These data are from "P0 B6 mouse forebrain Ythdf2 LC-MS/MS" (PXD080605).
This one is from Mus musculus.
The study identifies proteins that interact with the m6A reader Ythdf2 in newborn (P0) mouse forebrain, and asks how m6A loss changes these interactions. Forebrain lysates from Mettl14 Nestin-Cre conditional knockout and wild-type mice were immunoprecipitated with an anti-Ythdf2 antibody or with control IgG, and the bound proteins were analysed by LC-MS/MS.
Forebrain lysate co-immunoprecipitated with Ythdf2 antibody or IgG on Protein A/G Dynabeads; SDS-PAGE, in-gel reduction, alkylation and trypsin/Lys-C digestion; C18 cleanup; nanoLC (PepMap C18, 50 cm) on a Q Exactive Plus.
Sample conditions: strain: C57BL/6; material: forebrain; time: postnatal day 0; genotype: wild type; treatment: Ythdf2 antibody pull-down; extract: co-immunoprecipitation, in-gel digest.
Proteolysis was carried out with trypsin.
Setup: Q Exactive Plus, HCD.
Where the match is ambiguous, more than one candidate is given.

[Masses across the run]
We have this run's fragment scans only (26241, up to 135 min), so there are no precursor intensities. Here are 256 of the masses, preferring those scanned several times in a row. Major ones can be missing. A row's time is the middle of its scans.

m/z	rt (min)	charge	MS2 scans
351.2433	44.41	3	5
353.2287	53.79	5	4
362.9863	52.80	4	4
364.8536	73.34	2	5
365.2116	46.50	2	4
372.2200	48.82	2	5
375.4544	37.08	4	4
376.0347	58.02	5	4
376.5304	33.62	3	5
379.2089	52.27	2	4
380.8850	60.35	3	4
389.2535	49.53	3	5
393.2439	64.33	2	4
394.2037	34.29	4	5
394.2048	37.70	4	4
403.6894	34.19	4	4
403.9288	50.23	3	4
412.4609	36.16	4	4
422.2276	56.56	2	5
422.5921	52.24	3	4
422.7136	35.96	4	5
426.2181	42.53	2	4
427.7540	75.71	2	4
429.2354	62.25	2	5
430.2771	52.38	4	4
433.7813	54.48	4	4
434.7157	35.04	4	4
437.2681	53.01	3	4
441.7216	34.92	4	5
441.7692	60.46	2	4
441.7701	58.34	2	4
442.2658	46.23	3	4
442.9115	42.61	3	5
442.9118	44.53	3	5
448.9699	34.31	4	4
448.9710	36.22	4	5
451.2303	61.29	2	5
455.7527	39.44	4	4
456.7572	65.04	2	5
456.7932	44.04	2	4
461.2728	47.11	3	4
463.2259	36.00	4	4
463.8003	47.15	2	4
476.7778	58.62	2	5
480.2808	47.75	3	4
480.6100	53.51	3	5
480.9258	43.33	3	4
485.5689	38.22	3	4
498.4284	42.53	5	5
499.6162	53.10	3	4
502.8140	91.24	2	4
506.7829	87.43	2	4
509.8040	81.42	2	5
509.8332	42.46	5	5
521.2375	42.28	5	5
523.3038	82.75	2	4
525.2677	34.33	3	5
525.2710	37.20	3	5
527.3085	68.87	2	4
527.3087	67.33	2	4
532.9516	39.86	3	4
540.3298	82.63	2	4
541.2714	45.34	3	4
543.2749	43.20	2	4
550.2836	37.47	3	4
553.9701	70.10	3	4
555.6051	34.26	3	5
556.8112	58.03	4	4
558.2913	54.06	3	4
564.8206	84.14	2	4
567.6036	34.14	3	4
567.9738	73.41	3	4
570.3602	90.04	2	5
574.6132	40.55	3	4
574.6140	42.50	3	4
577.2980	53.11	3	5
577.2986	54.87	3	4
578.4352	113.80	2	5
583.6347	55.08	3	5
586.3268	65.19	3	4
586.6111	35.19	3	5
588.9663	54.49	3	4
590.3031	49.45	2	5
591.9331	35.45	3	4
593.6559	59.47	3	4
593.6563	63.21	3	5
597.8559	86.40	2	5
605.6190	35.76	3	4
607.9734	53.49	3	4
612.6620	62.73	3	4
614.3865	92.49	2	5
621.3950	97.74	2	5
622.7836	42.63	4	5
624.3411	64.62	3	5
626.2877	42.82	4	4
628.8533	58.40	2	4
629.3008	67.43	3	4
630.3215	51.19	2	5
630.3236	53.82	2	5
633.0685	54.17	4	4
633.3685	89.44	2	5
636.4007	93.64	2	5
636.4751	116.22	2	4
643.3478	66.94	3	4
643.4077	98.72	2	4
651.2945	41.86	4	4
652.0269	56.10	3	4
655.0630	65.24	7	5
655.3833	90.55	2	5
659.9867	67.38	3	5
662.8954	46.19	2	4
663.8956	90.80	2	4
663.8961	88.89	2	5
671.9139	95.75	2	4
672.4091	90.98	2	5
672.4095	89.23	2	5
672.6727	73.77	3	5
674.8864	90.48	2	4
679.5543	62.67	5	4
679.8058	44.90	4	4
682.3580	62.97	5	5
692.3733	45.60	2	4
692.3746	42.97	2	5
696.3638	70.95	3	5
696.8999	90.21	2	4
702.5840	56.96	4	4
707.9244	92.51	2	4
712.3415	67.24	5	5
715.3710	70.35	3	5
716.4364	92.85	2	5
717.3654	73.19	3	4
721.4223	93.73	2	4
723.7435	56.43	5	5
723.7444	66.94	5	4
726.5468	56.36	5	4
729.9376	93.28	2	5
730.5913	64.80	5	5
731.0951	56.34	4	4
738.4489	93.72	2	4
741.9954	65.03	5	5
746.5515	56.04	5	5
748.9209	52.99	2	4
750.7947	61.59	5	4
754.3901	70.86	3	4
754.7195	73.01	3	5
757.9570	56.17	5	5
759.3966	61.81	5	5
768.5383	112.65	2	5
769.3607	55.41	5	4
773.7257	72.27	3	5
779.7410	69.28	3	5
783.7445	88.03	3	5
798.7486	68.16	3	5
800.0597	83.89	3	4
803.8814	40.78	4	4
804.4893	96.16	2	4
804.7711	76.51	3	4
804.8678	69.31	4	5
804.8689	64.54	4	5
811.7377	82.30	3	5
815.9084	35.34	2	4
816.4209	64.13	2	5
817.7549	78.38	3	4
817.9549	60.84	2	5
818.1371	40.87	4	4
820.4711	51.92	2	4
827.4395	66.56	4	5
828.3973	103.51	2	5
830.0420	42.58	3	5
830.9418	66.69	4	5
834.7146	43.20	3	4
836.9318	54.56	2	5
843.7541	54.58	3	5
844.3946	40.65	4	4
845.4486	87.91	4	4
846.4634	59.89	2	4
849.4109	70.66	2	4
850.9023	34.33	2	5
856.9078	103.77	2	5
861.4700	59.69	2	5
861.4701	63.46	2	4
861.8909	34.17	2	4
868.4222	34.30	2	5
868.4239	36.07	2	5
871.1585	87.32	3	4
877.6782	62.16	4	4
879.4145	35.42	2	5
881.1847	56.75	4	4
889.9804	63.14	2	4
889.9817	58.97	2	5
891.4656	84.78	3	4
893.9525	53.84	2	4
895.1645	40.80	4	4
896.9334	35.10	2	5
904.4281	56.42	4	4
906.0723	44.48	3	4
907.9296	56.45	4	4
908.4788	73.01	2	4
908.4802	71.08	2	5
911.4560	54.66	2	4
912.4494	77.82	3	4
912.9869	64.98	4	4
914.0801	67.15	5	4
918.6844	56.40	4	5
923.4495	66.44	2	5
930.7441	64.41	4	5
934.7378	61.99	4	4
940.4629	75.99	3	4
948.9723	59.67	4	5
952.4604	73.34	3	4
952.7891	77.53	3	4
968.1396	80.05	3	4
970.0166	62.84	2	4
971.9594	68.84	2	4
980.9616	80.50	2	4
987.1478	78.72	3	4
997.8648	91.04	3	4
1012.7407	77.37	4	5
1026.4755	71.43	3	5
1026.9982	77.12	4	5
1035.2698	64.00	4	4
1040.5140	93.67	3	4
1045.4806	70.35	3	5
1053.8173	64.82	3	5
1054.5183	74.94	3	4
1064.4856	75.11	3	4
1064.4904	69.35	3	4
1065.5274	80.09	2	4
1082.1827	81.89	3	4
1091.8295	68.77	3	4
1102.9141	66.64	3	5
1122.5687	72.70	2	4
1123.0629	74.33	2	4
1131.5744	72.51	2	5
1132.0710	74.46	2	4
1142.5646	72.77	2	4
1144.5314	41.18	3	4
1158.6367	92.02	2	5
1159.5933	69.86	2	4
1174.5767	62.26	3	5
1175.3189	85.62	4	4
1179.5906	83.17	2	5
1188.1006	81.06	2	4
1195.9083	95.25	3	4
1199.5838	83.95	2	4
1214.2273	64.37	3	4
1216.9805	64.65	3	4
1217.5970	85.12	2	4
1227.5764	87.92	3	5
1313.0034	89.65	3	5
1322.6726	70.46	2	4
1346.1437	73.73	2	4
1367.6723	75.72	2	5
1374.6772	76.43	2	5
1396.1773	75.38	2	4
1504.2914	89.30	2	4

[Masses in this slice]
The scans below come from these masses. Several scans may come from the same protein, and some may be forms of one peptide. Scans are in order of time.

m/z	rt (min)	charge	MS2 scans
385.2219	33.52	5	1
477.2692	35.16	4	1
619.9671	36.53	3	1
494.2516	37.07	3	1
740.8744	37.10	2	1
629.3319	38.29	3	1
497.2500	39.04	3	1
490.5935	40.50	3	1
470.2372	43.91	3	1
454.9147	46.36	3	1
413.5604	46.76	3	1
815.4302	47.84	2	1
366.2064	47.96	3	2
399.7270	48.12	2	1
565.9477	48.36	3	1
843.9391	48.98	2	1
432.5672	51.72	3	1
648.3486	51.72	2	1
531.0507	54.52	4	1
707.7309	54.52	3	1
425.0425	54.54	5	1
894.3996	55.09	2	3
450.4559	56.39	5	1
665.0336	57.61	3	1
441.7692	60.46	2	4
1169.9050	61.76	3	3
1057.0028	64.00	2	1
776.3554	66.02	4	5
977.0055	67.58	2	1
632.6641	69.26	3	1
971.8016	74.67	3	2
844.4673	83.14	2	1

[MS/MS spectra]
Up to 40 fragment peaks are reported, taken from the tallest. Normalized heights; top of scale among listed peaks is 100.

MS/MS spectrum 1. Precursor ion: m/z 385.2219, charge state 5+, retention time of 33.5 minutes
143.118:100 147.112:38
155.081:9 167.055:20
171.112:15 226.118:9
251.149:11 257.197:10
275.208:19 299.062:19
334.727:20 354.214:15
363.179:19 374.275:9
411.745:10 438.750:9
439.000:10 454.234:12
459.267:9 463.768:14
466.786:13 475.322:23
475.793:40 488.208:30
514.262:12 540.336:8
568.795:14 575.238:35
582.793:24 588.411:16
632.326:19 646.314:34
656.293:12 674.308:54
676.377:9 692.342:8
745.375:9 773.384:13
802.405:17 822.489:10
Top candidate: AVSREDSVKPGAHLTVKK - highly likely, 90%
Source protein: Heterogeneous nuclear ribonucleoprotein A3 (Hnrnpa3, Q8BG05)
Ion assignments: 143.118 [a2], 147.112 [y1], 171.112 [b2], 226.118 [PGA internal], 257.197 [y2-18], 275.208 [y2], 354.214 [KPGA internal], 363.179 [PGAH internal], 374.275 [y3], 466.786 [y9-18^2], 475.322 [y4], 475.793 [y9^2], 488.208 [SRED internal], 588.411 [y5]

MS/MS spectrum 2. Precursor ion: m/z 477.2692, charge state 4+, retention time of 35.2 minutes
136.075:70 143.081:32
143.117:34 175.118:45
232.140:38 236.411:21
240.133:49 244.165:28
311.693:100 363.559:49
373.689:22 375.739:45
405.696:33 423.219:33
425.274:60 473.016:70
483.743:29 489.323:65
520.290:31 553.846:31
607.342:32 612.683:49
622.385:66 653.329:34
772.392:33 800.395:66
Top candidate: AGLREGSEEKVKPPRPR - highly likely, 90%
Source protein: Band 4.1-like protein 1 (Epb41l1, Q9Z2H5)
Ion assignments: 175.118 [y1], 311.693 [y5^2], 375.739 [y6^2], 425.274 [y7^2], 473.016 [p-17^4], 489.323 [y8^2], 553.846 [y9^2], 622.385 [y5], 653.329 [b7-18], 772.392 [a8], 800.395 [b8]

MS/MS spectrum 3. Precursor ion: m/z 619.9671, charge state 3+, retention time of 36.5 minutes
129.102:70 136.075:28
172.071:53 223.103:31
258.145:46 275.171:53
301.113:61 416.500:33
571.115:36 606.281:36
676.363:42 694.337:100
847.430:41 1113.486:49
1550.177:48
Top candidate: NGEAVPEDEQISAKDQK - highly likely, 90%
Source protein: Kinesin heavy chain isoform 5C (Kif5c, P28738)
Ion assignments: 129.102 [y1-18], 172.071 [b2], 258.145 [y2-17], 275.171 [y2], 301.113 [b3], 676.363 [y6], 694.337 [y12^2]

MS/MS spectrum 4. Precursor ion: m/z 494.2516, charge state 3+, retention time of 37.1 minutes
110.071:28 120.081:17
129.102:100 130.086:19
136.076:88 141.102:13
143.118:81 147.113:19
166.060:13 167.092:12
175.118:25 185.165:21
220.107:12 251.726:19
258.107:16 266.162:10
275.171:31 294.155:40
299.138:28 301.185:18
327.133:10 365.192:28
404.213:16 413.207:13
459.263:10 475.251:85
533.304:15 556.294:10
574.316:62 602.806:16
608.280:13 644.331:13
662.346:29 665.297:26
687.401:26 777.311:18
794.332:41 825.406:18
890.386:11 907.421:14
Top candidate: [Carbamidomethyl]-VHAENGELVAEGAK - about even, 50% / VH[Carbamidomethyl]AENGELVAEGAK - less likely, 25%
Too few site-determining ions to place the modification firmly.
Source protein: Dihydropyrimidinase-related protein 5 (Dpysl5, Q9EQF6), if the peptide is right
Ion assignments under the best match: 110.071 [H immonium], 129.102 [a1], 130.086 [y1-17], 147.113 [y1], 258.107 [AEG internal], 266.162 [a2], 275.171 [y3], 294.155 [b2], 365.192 [b3], 404.213 [y4], 475.251 [y5], 574.316 [y6], 608.280 [b5], 665.297 [b6], 687.401 [y7], 777.311 [b7-17], 794.332 [b7], 890.386 [b8-17], 907.421 [b8]

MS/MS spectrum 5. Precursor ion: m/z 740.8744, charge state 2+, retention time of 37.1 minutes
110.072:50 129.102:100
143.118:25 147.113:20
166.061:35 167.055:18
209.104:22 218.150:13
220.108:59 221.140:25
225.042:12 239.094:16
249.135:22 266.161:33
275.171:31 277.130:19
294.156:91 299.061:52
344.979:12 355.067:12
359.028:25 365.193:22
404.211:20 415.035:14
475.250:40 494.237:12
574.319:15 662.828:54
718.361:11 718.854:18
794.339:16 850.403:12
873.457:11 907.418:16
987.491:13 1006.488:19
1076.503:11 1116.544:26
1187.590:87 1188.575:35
Top candidate: [Carbamidomethyl]-VHAENGELVAEGAK - more likely than not, 65% / VH[Carbamidomethyl]AENGELVAEGAK - less likely, 10%
Too few site-determining ions to place the modification firmly.
Source protein: Dihydropyrimidinase-related protein 5 (Dpysl5, Q9EQF6), if the peptide is right
Ion assignments under the best match: 110.072 [H immonium], 129.102 [a1], 147.113 [y1], 209.104 [HA internal], 218.150 [y2], 266.161 [a2], 275.171 [y3], 294.156 [b2], 365.193 [b3], 404.211 [y4], 475.250 [y5], 494.237 [b4], 574.319 [y6], 662.828 [y13^2], 794.339 [b7], 907.418 [b8], 1006.488 [b9], 1116.544 [y11], 1187.590 [y12]

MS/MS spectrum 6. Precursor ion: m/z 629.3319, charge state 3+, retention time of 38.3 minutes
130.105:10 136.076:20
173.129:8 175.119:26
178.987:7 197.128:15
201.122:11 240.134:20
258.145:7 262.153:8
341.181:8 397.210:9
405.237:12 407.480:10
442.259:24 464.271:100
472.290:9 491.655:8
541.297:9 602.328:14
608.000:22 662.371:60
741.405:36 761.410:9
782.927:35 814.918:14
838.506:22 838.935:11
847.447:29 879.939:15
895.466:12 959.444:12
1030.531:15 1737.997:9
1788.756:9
Top candidate: KEM[Oxidation]GTPLADTPTRPVTR - highly likely, 90%
Source protein: Dihydropyrimidinase-related protein 5 (Dpysl5, Q9EQF6)
Ion assignments: 173.129 [VT-28 internal], 175.119 [y1], 197.128 [PV internal], 201.122 [VT internal], 240.134 [b2-18], 258.145 [b2], 341.181 [b3-64], 397.210 [PLAD internal], 405.237 [y7-17^2], 464.271 [y8^2], 472.290 [y4], 608.000 [p-64^3], 662.371 [y12^2], 741.405 [y14^2], 782.927 [y15-64^2], 814.918 [y15^2], 959.444 [b9]

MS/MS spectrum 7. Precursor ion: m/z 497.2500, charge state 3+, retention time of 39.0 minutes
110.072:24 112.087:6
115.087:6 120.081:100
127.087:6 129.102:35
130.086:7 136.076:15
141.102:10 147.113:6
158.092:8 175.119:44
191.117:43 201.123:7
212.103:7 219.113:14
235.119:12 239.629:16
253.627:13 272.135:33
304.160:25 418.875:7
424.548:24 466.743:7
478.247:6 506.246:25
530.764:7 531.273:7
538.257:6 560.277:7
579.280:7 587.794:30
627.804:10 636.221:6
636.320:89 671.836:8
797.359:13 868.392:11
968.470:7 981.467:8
Top candidate: FAPNQTRELEER - almost certain, 99%
Source protein: Band 4.1-like protein 1 (Epb41l1, Q9Z2H5)
Ion assignments: 112.087 [R-17 immonium], 120.081 [F immonium], 158.092 [y1-17], 175.119 [y1], 191.117 [a2], 212.103 [PN internal], 219.113 [b2], 304.160 [y2], 424.548 [y10^3], 466.743 [y7^2], 579.280 [y9-17^2], 587.794 [y9^2], 627.804 [y10-17^2], 636.320 [y10^2], 671.836 [y11^2]
Another precursor seems to contribute: RDPHLAC[Carbamidomethyl]VAYER, 3+, precursor 496.25. Ions: 272.135 [b2], 506.246 [b4], 538.257 [y4], 797.359 [y6], 868.392 [y7]

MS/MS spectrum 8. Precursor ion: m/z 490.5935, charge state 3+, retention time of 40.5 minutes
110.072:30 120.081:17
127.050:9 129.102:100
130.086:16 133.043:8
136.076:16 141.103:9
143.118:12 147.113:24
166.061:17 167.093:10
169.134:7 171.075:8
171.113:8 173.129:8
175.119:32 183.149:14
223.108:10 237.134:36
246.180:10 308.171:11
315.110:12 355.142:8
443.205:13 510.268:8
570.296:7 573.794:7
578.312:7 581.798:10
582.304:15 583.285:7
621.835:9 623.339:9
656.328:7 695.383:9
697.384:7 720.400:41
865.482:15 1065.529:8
Top candidate: VHAPGC[Carbamidomethyl]KPLSTFR - almost certain, 99%
Source protein: Mex3 RNA binding family member A (Mex3a, G3UYU0)
Ion assignments: 110.072 [H immonium], 120.081 [F immonium], 133.043 [C(cam) immonium], 175.119 [y1], 237.134 [b2], 308.171 [b3], 315.110 [PGC[Carbamidomethyl] internal], 443.205 [PGC[Carbamidomethyl]K internal], 510.268 [y4], 581.798 [y10^2], 623.339 [y5], 720.400 [y6]

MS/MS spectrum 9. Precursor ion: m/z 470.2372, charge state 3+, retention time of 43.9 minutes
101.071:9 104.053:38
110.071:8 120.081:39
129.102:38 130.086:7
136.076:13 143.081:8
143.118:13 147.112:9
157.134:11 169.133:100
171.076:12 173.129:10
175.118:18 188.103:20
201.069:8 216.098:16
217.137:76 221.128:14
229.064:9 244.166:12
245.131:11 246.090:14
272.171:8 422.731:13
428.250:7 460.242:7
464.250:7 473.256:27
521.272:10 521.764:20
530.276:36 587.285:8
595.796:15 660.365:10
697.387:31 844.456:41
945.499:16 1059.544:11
Top candidate: [Carbamidomethyl]-VPSGLYLGTC[Carbamidomethyl]ER - less likely, 15% / RYDGSWTWLPK - less likely, 15%
Another sequence also explains some of the peaks.
Source protein: Basement membrane-specific heparan sulfate proteoglycan core protein (Hspg2, Q05793), if the peptide is right
Ion assignments under the best match: 129.102 [a1], 136.076 [Y immonium], 175.118 [y1], 844.456 [b8], 945.499 [b9]

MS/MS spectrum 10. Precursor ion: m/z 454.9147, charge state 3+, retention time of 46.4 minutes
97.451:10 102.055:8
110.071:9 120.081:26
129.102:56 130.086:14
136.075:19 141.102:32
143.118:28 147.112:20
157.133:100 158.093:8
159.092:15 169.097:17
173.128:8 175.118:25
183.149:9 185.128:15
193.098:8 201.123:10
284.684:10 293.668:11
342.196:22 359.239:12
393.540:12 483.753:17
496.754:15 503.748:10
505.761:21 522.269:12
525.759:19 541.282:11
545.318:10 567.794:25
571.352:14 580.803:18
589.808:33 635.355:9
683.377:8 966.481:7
Top candidate: not identified

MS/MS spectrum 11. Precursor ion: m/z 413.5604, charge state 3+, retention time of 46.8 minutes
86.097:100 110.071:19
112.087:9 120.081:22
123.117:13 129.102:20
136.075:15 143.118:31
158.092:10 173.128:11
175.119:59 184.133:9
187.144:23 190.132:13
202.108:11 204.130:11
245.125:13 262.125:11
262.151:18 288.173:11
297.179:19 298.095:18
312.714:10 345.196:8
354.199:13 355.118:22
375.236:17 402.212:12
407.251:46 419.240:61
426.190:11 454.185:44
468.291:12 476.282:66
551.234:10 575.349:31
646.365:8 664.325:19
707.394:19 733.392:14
Top candidate: C[Carbamidomethyl]HGVPLVTISR - almost certain, 99%
Source protein: Dihydropyrimidinase-related protein 5 (Dpysl5, Q9EQF6) (or a close relative)
Ion assignments: 86.097 [L/I immonium], 110.071 [H immonium], 112.087 [R-17 immonium], 158.092 [y1-17], 175.119 [y1], 245.125 [y2-17], 262.151 [y2], 298.095 [b2], 355.118 [b3], 375.236 [y3], 426.190 [a4], 454.185 [b4], 476.282 [y4], 551.234 [b5], 575.349 [y5], 664.325 [b6]
Another precursor seems to contribute: RLHVSNIPFR, 3+, precursor 413.57. Ions: 407.251 [b3], 419.240 [y3], 646.365 [y5], 707.394 [b6]

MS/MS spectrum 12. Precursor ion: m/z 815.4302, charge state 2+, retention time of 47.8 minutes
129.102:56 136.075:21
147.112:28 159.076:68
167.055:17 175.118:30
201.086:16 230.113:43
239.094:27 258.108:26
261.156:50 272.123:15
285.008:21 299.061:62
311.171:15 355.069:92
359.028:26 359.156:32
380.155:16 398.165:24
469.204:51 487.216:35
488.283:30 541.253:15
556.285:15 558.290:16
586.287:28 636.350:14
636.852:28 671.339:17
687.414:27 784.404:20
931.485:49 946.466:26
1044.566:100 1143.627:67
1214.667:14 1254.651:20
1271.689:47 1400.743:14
Top candidate: TGAEGAVLDEAKNINK - almost certain, 99%
Source protein: Kinesin heavy chain isoform 5C (Kif5c, P28738) (or a close relative)
Ion assignments: 129.102 [y1-18], 147.112 [y1], 159.076 [b2], 201.086 [AE internal], 230.113 [b3], 258.108 [GAE internal], 261.156 [y2], 359.156 [b4], 398.165 [b5-18], 469.204 [b6-18], 487.216 [b6], 488.283 [y4], 558.290 [a7], 586.287 [b7], 636.350 [y12^2], 687.414 [y6], 931.485 [y8], 1044.566 [y9], 1143.627 [y10], 1214.667 [y11], 1254.651 [y12-17], 1271.689 [y12], 1400.743 [y13]

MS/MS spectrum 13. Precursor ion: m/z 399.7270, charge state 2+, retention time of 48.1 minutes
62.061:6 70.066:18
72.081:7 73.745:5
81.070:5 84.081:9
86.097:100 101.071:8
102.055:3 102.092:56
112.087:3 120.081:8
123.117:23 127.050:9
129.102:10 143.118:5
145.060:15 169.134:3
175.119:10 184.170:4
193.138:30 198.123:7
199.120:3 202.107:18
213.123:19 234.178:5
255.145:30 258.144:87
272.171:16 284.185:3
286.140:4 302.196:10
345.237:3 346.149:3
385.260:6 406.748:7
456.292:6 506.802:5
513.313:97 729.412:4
Top candidate: [Carbamidomethyl]-DIGAIPR - about even, 50% / D[Carbamidomethyl]IGAIPR - less likely, 20%
Too few site-determining ions to place the modification firmly.
Source protein: Dihydropyrimidinase-related protein 5 (Dpysl5, Q9EQF6), if the peptide is right
Ion assignments under the best match: 70.066 [P immonium], 86.097 [L/I immonium], 112.087 [R-17 immonium], 145.060 [a1], 175.119 [y1], 255.145 [y2-17], 258.144 [a2], 272.171 [y2], 286.140 [b2], 456.292 [y4], 513.313 [y5]

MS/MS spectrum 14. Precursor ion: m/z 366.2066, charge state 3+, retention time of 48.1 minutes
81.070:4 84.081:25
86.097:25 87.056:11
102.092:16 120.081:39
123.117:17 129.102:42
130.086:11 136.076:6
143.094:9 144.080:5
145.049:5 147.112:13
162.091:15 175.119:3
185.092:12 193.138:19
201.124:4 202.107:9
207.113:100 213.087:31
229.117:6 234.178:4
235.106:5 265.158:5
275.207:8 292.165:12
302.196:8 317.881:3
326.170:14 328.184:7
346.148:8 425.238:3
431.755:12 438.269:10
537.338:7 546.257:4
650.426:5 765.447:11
Top candidate: SFPDIVYKK - almost certain, 99%
Source protein: Dihydropyrimidinase-related protein 5 (Dpysl5, Q9EQF6)
Ion assignments: 84.081 [K-17 immonium], 86.097 [L/I immonium], 120.081 [F immonium], 129.102 [y1-18], 130.086 [y1-17], 136.076 [Y immonium], 147.112 [y1], 185.092 [PD-28 internal], 201.124 [DI-28 internal], 207.113 [a2], 213.087 [PD internal], 229.117 [DI internal], 235.106 [b2], 275.207 [y2], 292.165 [YK internal], 326.170 [PDI internal], 328.184 [DIV internal], 425.238 [PDIV internal], 431.755 [y7^2], 438.269 [y3], 537.338 [y4], 650.426 [y5], 765.447 [y6]

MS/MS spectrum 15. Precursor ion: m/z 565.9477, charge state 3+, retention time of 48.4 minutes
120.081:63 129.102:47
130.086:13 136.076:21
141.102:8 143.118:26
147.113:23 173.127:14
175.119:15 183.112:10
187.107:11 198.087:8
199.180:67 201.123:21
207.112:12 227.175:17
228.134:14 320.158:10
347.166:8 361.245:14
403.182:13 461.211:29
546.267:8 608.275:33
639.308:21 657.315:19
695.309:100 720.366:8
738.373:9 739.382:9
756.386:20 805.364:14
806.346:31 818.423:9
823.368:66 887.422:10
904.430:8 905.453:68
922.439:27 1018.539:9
Top candidate: VTQGTTSVVQSFNRGD - highly likely, 90%
Ion assignments: 120.081 [F immonium], 173.127 [a2], 183.112 [b2-18], 187.107 [SV internal], 201.123 [b2], 228.134 [VQ internal], 347.166 [y3], 403.182 [y7-18^2], 461.211 [y4], 608.275 [y5], 657.315 [b7-18], 695.309 [y6], 756.386 [b8-18], 805.364 [y7-18], 806.346 [y7-17], 823.368 [y7], 904.430 [y8-18], 922.439 [y8]

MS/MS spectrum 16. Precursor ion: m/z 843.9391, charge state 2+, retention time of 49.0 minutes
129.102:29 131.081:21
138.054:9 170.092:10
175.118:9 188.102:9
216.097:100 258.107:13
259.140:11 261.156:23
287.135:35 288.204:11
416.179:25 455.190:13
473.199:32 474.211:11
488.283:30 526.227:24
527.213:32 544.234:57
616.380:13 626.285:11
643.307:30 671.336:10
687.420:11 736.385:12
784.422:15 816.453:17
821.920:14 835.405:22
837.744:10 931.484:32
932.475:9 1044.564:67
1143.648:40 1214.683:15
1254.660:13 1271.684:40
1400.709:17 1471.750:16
Top candidate: [Carbamidomethyl]-TGAEGAVLDEAKNINK - about even, 45%
Source protein: Kinesin heavy chain isoform 5C (Kif5c, P28738) (or a close relative), if the peptide is right
Ion assignments: 129.102 [y1-18], 131.081 [a1], 188.102 [a2], 216.097 [b2], 258.107 [GAE internal], 259.140 [a3], 261.156 [y2], 287.135 [b3], 416.179 [b4], 455.190 [b5-18], 473.199 [b5], 488.283 [y4], 526.227 [b6-18], 544.234 [b6], 616.380 [y5], 643.307 [b7], 687.420 [y6], 736.385 [y14^2], 816.453 [y7], 931.484 [y8], 1044.564 [y9], 1143.648 [y10], 1214.683 [y11], 1254.660 [y12-17], 1271.684 [y12], 1471.750 [y14]

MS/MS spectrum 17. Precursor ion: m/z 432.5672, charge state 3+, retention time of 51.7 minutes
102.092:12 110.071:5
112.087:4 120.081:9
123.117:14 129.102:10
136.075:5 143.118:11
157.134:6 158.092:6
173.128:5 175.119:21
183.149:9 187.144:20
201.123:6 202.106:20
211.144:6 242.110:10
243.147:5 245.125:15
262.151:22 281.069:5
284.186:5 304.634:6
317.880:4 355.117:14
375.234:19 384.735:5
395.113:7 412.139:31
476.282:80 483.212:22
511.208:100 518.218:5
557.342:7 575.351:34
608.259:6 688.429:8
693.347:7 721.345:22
Compared with scan 11, the neutral mass is about 57.02 Da heavier. Shared peaks include that scan's y1, y2, y3, y4 and y5. Moved by the same mass: that scan's b2 to 355.117, b3 to 412.139, b4 to 511.208, b5 to 608.259, b6 to 721.345.
Top candidate: [Carbamidomethyl]-C[Carbamidomethyl]HGVPLVTISR - about even, 60% / C[Carbamidomethyl]H[Carbamidomethyl]GVPLVTISR - less likely, 10%
Too few site-determining ions to place the modification firmly.
Source protein: Dihydropyrimidinase-related protein 5 (Dpysl5, Q9EQF6) (or a close relative), if the peptide is right
Ion assignments under the best match: 110.071 [H immonium], 112.087 [R-17 immonium], 158.092 [y1-17], 173.128 [VT-28 internal], 175.119 [y1], 183.149 [PL-28 internal], 201.123 [VT internal], 211.144 [PL internal], 245.125 [y2-17], 262.151 [y2], 304.634 [b5^2], 355.117 [b2], 375.234 [y3], 384.735 [y7-17^2], 412.139 [b3], 476.282 [y4], 483.212 [a4], 511.208 [b4], 557.342 [y5-18], 575.351 [y5], 608.259 [b5], 688.429 [y6], 693.347 [a6], 721.345 [b6]

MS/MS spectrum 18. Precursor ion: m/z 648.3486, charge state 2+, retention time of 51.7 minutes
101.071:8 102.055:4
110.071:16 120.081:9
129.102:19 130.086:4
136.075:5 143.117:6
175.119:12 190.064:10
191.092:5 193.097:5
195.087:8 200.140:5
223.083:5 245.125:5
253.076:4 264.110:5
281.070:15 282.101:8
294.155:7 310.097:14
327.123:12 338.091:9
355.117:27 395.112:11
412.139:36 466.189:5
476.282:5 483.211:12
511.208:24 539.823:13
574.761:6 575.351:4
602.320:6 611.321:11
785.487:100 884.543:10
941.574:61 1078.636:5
Compared with scan 11, this peptide measures about 57.02 Da heavier. Recurring here: scan 11's y1, y4 and y5. Shifted by that mass: scan 11's b2 to 355.117, b3 to 412.139, b4 to 511.208.
Top candidate: [Carbamidomethyl]-C[Carbamidomethyl]HGVPLVTISR - highly likely, 90%
Source protein: Dihydropyrimidinase-related protein 5 (Dpysl5, Q9EQF6) (or a close relative)
Ion assignments: 110.071 [H immonium], 175.119 [y1], 190.064 [a1], 195.087 [HG internal], 245.125 [y2-17], 294.155 [HGV internal], 327.123 [a2], 355.117 [b2], 412.139 [b3], 476.282 [y4], 483.211 [a4], 511.208 [b4], 539.823 [y10^2], 575.351 [y5], 785.487 [y7], 941.574 [y9], 1078.636 [y10]

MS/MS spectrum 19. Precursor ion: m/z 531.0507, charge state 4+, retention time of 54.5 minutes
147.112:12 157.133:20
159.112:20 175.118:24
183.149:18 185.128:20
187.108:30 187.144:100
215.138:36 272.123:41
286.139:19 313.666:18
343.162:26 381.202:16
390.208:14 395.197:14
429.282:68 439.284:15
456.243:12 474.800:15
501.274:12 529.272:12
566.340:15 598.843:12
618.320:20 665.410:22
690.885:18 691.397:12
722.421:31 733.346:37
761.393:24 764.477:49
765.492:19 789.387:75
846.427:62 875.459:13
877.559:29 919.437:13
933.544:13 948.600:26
Top candidate: GVDRTPYLGDVAIVVHPGKK - almost certain, 99%
Source protein: Dihydropyrimidinase-related protein 5 (Dpysl5, Q9EQF6)
Ion assignments: 147.112 [y1], 272.123 [b3], 286.139 [LGD internal], 313.666 [b6^2], 343.162 [GDVA internal], 395.197 [b7^2], 429.282 [y4], 439.284 [y8^2], 474.800 [y9^2], 501.274 [a5], 529.272 [b5], 566.340 [y5], 665.410 [y6], 761.393 [a7], 764.477 [y7], 789.387 [b7], 877.559 [y8], 948.600 [y9]

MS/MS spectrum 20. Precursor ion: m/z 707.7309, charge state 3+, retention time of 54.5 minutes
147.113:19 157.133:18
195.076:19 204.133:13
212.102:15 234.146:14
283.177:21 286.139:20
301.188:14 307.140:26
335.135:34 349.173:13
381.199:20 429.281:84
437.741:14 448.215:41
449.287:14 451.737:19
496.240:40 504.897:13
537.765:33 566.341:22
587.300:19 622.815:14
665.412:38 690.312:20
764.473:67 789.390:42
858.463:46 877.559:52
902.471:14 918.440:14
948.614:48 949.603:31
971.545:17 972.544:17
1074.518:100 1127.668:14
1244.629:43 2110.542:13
Same neutral mass as scan 19, at another charge and at about the same time. Shared peaks include that scan's b7, y1, y4, y5, y6, y7, y8 and y9.
Top candidate: GVDRTPYLGDVAIVVHPGKK - almost certain, 99%
Source protein: Dihydropyrimidinase-related protein 5 (Dpysl5, Q9EQF6)
Ion assignments: 147.113 [y1], 283.177 [PGK internal], 286.139 [LGD internal], 429.281 [y4], 449.287 [IVVH internal], 451.737 [b8^2], 537.765 [b10^2], 566.341 [y5], 587.300 [b11^2], 622.815 [b12^2], 665.412 [y6], 764.473 [y7], 789.390 [b7], 877.559 [y8], 902.471 [b8], 948.614 [y9], 1074.518 [b10], 1244.629 [b12]

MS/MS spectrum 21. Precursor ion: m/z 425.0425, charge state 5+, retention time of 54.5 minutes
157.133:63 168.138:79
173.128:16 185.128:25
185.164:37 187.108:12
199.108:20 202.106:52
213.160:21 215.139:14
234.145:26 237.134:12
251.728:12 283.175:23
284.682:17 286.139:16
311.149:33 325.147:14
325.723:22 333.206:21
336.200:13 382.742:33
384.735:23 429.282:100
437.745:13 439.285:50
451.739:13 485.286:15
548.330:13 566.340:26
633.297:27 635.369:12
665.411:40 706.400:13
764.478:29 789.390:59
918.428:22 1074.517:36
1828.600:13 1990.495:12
The same neutral mass as scan 19, in a different charge state and at about the same time. The peaks in common include scan 19's b7, y4, y5, y6, y7 and y8^2.
Top candidate: GVDRTPYLGDVAIVVHPGKK - highly likely, 90%
Source protein: Dihydropyrimidinase-related protein 5 (Dpysl5, Q9EQF6)
Ion assignments: 283.175 [PGK internal], 286.139 [LGD internal], 333.206 [y6^2], 336.200 [VVH internal], 382.742 [y7^2], 429.282 [y4], 439.285 [y8^2], 451.739 [b8^2], 566.340 [y5], 665.411 [y6], 764.478 [y7], 789.390 [b7], 1074.517 [b10]

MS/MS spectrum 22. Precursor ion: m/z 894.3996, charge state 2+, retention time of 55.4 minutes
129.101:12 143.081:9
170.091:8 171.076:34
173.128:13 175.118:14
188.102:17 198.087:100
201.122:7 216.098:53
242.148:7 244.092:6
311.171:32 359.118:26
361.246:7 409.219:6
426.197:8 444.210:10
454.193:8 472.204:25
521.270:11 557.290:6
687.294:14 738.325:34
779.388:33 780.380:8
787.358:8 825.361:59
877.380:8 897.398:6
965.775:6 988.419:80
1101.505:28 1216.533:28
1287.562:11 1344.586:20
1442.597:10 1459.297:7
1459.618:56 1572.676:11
Top candidate: TNLDPC[Carbamidomethyl]SGYGKLM[Oxidation]C[Carbamidomethyl]R - highly likely, 90%
Source protein: Uncharacterized protein (Hnf4aos, Q8R106)
Ion assignments: 175.118 [y1], 188.102 [a2], 198.087 [b2-18], 216.098 [b2], 311.171 [b3-18], 426.197 [b4-18], 444.210 [b4], 780.380 [y6], 1344.586 [y11], 1442.597 [y12-17], 1459.618 [y12], 1572.676 [y13]

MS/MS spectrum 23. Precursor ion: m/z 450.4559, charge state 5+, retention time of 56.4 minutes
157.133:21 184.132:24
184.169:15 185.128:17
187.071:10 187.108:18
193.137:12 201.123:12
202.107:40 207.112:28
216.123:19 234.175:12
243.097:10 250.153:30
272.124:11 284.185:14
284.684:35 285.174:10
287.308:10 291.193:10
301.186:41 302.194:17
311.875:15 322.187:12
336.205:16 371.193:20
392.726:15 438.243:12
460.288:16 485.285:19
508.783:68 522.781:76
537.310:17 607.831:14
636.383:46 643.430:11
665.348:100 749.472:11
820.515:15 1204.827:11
Top candidate: VRGVDRTPYLGDVAIVVHPGK - almost certain, 99%
Source protein: Dihydropyrimidinase-related protein 5 (Dpysl5, Q9EQF6)
Ion assignments: 157.133 [AI-28 internal], 185.128 [AI internal], 187.108 [y2-17], 272.124 [GVD internal], 301.186 [y3], 336.205 [VVH internal], 392.726 [b7^2], 438.243 [y4], 460.288 [y9^2], 522.781 [b9^2], 537.310 [y5], 607.831 [b11^2], 636.383 [y6], 665.348 [b12^2], 749.472 [y7], 820.515 [y8]

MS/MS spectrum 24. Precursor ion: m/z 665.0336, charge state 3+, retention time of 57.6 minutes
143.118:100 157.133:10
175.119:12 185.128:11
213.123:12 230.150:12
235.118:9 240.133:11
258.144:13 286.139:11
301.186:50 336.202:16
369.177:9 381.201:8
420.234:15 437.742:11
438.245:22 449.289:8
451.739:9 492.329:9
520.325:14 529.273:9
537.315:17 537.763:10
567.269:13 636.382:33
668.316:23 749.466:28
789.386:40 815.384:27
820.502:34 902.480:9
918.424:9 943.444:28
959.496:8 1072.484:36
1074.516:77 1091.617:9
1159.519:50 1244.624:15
Against scan 20, this peptide measures about 128.09 Da lighter. Shared peaks include that scan's b7, b8^2, b10, b10^2 and b12. Shifted by that mass: that scan's y4 to 301.186 (y3 here), y5 to 438.245 (y4 here), y6 to 537.315 (y5 here), y7 to 636.382 (y6 here), y8 to 749.466 (y7 here).
Top candidate: GVDRTPYLGDVAIVVHPGK - almost certain, 99%
Source protein: Dihydropyrimidinase-related protein 5 (Dpysl5, Q9EQF6)
Ion assignments: 157.133 [AI-28 internal], 185.128 [AI internal], 235.118 [HP internal], 286.139 [LGD internal], 301.186 [y3], 336.202 [VVH internal], 420.234 [y4-18], 438.245 [y4], 449.289 [IVVH internal], 451.739 [b8^2], 529.273 [b5], 537.315 [y5], 537.763 [b10^2], 636.382 [y6], 749.466 [y7], 789.386 [b7], 820.502 [y8], 959.496 [b9], 1074.516 [b10], 1091.617 [y11], 1244.624 [b12]

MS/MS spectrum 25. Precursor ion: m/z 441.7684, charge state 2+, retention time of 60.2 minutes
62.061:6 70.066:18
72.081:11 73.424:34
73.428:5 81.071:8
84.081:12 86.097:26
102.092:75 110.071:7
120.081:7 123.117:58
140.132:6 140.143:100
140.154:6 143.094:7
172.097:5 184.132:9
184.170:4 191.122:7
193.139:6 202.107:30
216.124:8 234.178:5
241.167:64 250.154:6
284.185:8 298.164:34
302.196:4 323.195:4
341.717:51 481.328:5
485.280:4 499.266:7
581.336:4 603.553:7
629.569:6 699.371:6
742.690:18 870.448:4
Top candidate: none found

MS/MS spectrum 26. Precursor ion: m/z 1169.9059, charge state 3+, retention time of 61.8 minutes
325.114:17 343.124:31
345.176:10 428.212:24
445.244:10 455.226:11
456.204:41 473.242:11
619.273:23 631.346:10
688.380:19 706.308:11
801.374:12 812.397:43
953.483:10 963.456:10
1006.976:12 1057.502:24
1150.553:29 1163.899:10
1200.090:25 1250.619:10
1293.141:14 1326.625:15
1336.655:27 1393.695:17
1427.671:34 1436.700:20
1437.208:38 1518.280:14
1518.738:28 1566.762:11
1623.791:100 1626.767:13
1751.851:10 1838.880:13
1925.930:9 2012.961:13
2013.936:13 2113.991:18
Top candidate: no reliable match

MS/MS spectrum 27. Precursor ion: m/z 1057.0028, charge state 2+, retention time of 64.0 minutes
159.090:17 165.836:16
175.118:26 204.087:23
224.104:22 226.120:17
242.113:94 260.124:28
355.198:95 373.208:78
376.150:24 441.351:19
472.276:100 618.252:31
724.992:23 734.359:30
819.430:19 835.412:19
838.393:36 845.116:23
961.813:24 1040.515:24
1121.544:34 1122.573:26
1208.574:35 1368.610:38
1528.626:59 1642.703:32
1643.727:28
Top candidate: [Carbamidomethyl]-TTIVIC[Carbamidomethyl]C[Carbamidomethyl]SPSVFNEAETK - about even, 40%
Source protein: Kinesin heavy chain isoform 5C (Kif5c, P28738), if the peptide is right
Ion assignments: 242.113 [b2-18], 260.124 [b2], 355.198 [b3-18], 373.208 [b3], 472.276 [b4], 838.393 [y7], 1121.544 [y10], 1208.574 [y11], 1368.610 [y12], 1528.626 [y13]

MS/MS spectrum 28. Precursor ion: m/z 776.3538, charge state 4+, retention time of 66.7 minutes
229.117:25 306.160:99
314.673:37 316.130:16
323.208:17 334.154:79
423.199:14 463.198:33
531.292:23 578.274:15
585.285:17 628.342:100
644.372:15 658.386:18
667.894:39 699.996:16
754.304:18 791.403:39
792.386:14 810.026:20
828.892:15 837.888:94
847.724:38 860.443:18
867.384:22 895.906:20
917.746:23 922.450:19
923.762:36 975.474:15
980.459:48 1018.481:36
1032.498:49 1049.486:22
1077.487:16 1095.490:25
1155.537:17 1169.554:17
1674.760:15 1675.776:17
Top candidate: FWEVISDEHGIDPTGSYHGDSDLQLER - more likely than not, 80% / FWEVISDEHGIDPTGTYHGDSDLQLDR - less likely, 10%
Source protein: Tubulin beta-2A chain (Tubb2a, Q7TMM9) (or a close relative), if the peptide is right
Ion assignments under the best match: 229.117 [EV internal], 306.160 [a2], 316.130 [WE internal], 334.154 [b2], 423.199 [HGID internal], 463.198 [b3], 585.285 [y10^2], 658.386 [y5], 810.026 [y22^3], 828.892 [y15-18^2], 837.888 [y15^2], 847.724 [y23^3], 860.443 [y7], 923.762 [y25^3], 975.474 [y8], 980.459 [y18^2], 1032.498 [y9], 1169.554 [y10], 1674.760 [y15], 1675.776 [y15+i]

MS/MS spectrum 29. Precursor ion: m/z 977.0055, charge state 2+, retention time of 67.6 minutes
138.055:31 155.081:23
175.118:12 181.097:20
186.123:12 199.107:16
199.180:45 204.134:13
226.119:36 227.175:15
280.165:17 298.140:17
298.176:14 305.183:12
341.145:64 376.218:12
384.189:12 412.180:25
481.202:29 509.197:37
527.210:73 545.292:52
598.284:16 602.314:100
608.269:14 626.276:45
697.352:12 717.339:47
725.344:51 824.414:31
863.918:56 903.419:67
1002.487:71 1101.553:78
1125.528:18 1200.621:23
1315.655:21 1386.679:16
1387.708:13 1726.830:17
Top candidate: none found

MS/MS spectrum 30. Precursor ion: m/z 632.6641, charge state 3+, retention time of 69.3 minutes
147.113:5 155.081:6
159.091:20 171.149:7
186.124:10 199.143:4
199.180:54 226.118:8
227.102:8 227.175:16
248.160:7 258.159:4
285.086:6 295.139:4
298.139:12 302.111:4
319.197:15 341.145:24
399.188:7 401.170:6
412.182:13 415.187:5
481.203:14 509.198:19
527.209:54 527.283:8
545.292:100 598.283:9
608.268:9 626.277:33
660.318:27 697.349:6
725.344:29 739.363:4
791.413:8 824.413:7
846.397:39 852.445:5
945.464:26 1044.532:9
Top candidate: IIPGADADVVVWDPEATK - almost certain, 99%
Source protein: Dihydropyrimidinase-related protein 5 (Dpysl5, Q9EQF6)
Ion assignments: 147.113 [y1], 155.081 [PG internal], 159.091 [W immonium], 171.149 [VV-28 internal], 199.143 [VV internal], 199.180 [a2], 226.118 [PGA internal], 227.102 [PE internal], 227.175 [b2], 248.160 [y2], 298.139 [PEA internal], 302.111 [WD internal], 319.197 [y3], 341.145 [PGAD internal], 399.188 [PEAT internal], 412.182 [PGADA internal], 415.187 [y7-17^2], 527.209 [PGADAD internal], 527.283 [y5-18], 545.292 [y5], 660.318 [y6], 846.397 [y7], 852.445 [b9], 945.464 [y8], 1044.532 [y9]

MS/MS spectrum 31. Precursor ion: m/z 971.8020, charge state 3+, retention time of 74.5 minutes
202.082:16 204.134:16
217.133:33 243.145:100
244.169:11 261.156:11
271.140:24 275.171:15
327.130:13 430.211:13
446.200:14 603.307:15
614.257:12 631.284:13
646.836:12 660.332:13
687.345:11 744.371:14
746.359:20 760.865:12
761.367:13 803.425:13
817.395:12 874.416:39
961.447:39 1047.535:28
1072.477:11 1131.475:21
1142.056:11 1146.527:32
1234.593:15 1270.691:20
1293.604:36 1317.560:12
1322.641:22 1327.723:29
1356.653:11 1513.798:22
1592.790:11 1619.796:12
Top candidate: no confident match

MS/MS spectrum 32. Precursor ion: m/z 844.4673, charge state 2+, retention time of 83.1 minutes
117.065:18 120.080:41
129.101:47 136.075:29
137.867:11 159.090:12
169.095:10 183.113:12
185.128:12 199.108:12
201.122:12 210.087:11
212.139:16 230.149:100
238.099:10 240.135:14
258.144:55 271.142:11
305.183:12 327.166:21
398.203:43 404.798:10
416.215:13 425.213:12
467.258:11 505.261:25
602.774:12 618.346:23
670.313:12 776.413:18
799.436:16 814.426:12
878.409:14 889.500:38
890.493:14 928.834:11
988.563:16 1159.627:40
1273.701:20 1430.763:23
Top candidate: [Carbamidomethyl]-SLSALGNVISALAEGTK - more likely than not, 70%
Source protein: Kinesin heavy chain isoform 5C (Kif5c, P28738) (or a close relative), if the peptide is right
Ion assignments: 117.065 [a1], 129.101 [y1-18], 183.113 [LS-18 internal], 185.128 [AL internal], 201.122 [LS internal], 230.149 [a2], 240.135 [b2-18], 258.144 [b2], 271.142 [GNV internal], 305.183 [y3], 327.166 [b3-18], 398.203 [b4-18], 416.215 [b4], 505.261 [y5], 618.346 [y6], 776.413 [y8], 799.436 [b8], 889.500 [y9], 988.563 [y10], 1159.627 [y12], 1430.763 [y15]

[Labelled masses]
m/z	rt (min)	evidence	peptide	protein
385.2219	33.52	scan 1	AVSREDSVKPGAHLTVKK	Hnrnpa3
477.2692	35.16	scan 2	AGLREGSEEKVKPPRPR	Epb41l1
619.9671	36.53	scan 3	NGEAVPEDEQISAKDQK	Kif5c
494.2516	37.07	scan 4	[Carbamidomethyl]-VHAENGELVAEGAK (uncertain)	Dpysl5, if the peptide is right
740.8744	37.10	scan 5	[Carbamidomethyl]-VHAENGELVAEGAK (uncertain)	Dpysl5, if the peptide is right
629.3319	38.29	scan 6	KEM[Oxidation]GTPLADTPTRPVTR	Dpysl5
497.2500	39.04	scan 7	FAPNQTRELEER	Epb41l1
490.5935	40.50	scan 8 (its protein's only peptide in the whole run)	VHAPGC[Carbamidomethyl]KPLSTFR	Mex3a (rests on one peptide)
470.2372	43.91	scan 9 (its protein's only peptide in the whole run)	[Carbamidomethyl]-VPSGLYLGTC[Carbamidomethyl]ER (only a guess)	Hspg2, if the peptide is right (rests on one peptide)
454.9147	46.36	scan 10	unknown	-
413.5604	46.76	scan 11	C[Carbamidomethyl]HGVPLVTISR	Dpysl5 (or a close relative)
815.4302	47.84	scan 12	TGAEGAVLDEAKNINK	Kif5c (or a close relative)
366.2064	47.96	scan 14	SFPDIVYKK	Dpysl5
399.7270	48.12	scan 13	[Carbamidomethyl]-DIGAIPR (only a guess)	Dpysl5, if the peptide is right
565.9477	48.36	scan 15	VTQGTTSVVQSFNRGD	-
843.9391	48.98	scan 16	[Carbamidomethyl]-TGAEGAVLDEAKNINK (only a guess)	Kif5c (or a close relative), if the peptide is right
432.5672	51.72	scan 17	[Carbamidomethyl]-C[Carbamidomethyl]HGVPLVTISR (uncertain)	Dpysl5 (or a close relative), if the peptide is right
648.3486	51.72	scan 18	[Carbamidomethyl]-C[Carbamidomethyl]HGVPLVTISR	Dpysl5 (or a close relative)
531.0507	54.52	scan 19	GVDRTPYLGDVAIVVHPGKK	Dpysl5
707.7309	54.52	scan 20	GVDRTPYLGDVAIVVHPGKK	Dpysl5
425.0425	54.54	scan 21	GVDRTPYLGDVAIVVHPGKK	Dpysl5
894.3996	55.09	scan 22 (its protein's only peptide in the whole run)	TNLDPC[Carbamidomethyl]SGYGKLM[Oxidation]C[Carbamidomethyl]R	Hnf4aos (rests on one peptide)
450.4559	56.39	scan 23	VRGVDRTPYLGDVAIVVHPGK	Dpysl5
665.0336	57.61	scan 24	GVDRTPYLGDVAIVVHPGK	Dpysl5
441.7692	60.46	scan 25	unknown	-
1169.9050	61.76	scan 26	unknown	-
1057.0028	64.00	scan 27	[Carbamidomethyl]-TTIVIC[Carbamidomethyl]C[Carbamidomethyl]SPSVFNEAETK (only a guess)	Kif5c, if the peptide is right
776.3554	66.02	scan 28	FWEVISDEHGIDPTGSYHGDSDLQLER (uncertain)	Tubb2a (or a close relative), if the peptide is right
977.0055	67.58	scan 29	unknown	-
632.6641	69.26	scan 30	IIPGADADVVVWDPEATK	Dpysl5
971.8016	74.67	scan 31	unknown	-
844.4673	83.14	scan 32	[Carbamidomethyl]-SLSALGNVISALAEGTK (uncertain)	Kif5c (or a close relative), if the peptide is right

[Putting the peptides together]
- Scans 2 and 7: 2 peptides of Band 4.1-like protein 1 (Epb41l1, Q9Z2H5). These scans cover residues 242-253 and 558-574 of its 879 residues.
- Scans 3 and 12: 2 peptides of Kinesin heavy chain isoform 5C (Kif5c, P28738). These scans cover residues 242-257 and 372-388 of its 956 residues. 1 of the peptides could also come from a close relative. Scans 16, 27 and 32 may belong here too.
- Scans 6, 11, 14, 18, 19, 20, 21, 23, 24 and 30: 7 peptides of Dihydropyrimidinase-related protein 5 (Dpysl5, Q9EQF6). These scans cover residues 394-411, 432-442, 466-474 and 484-521 of its 564 residues. 1 of the peptides could also come from a close relative. Scans 4, 5, 13 and 17 may belong here too.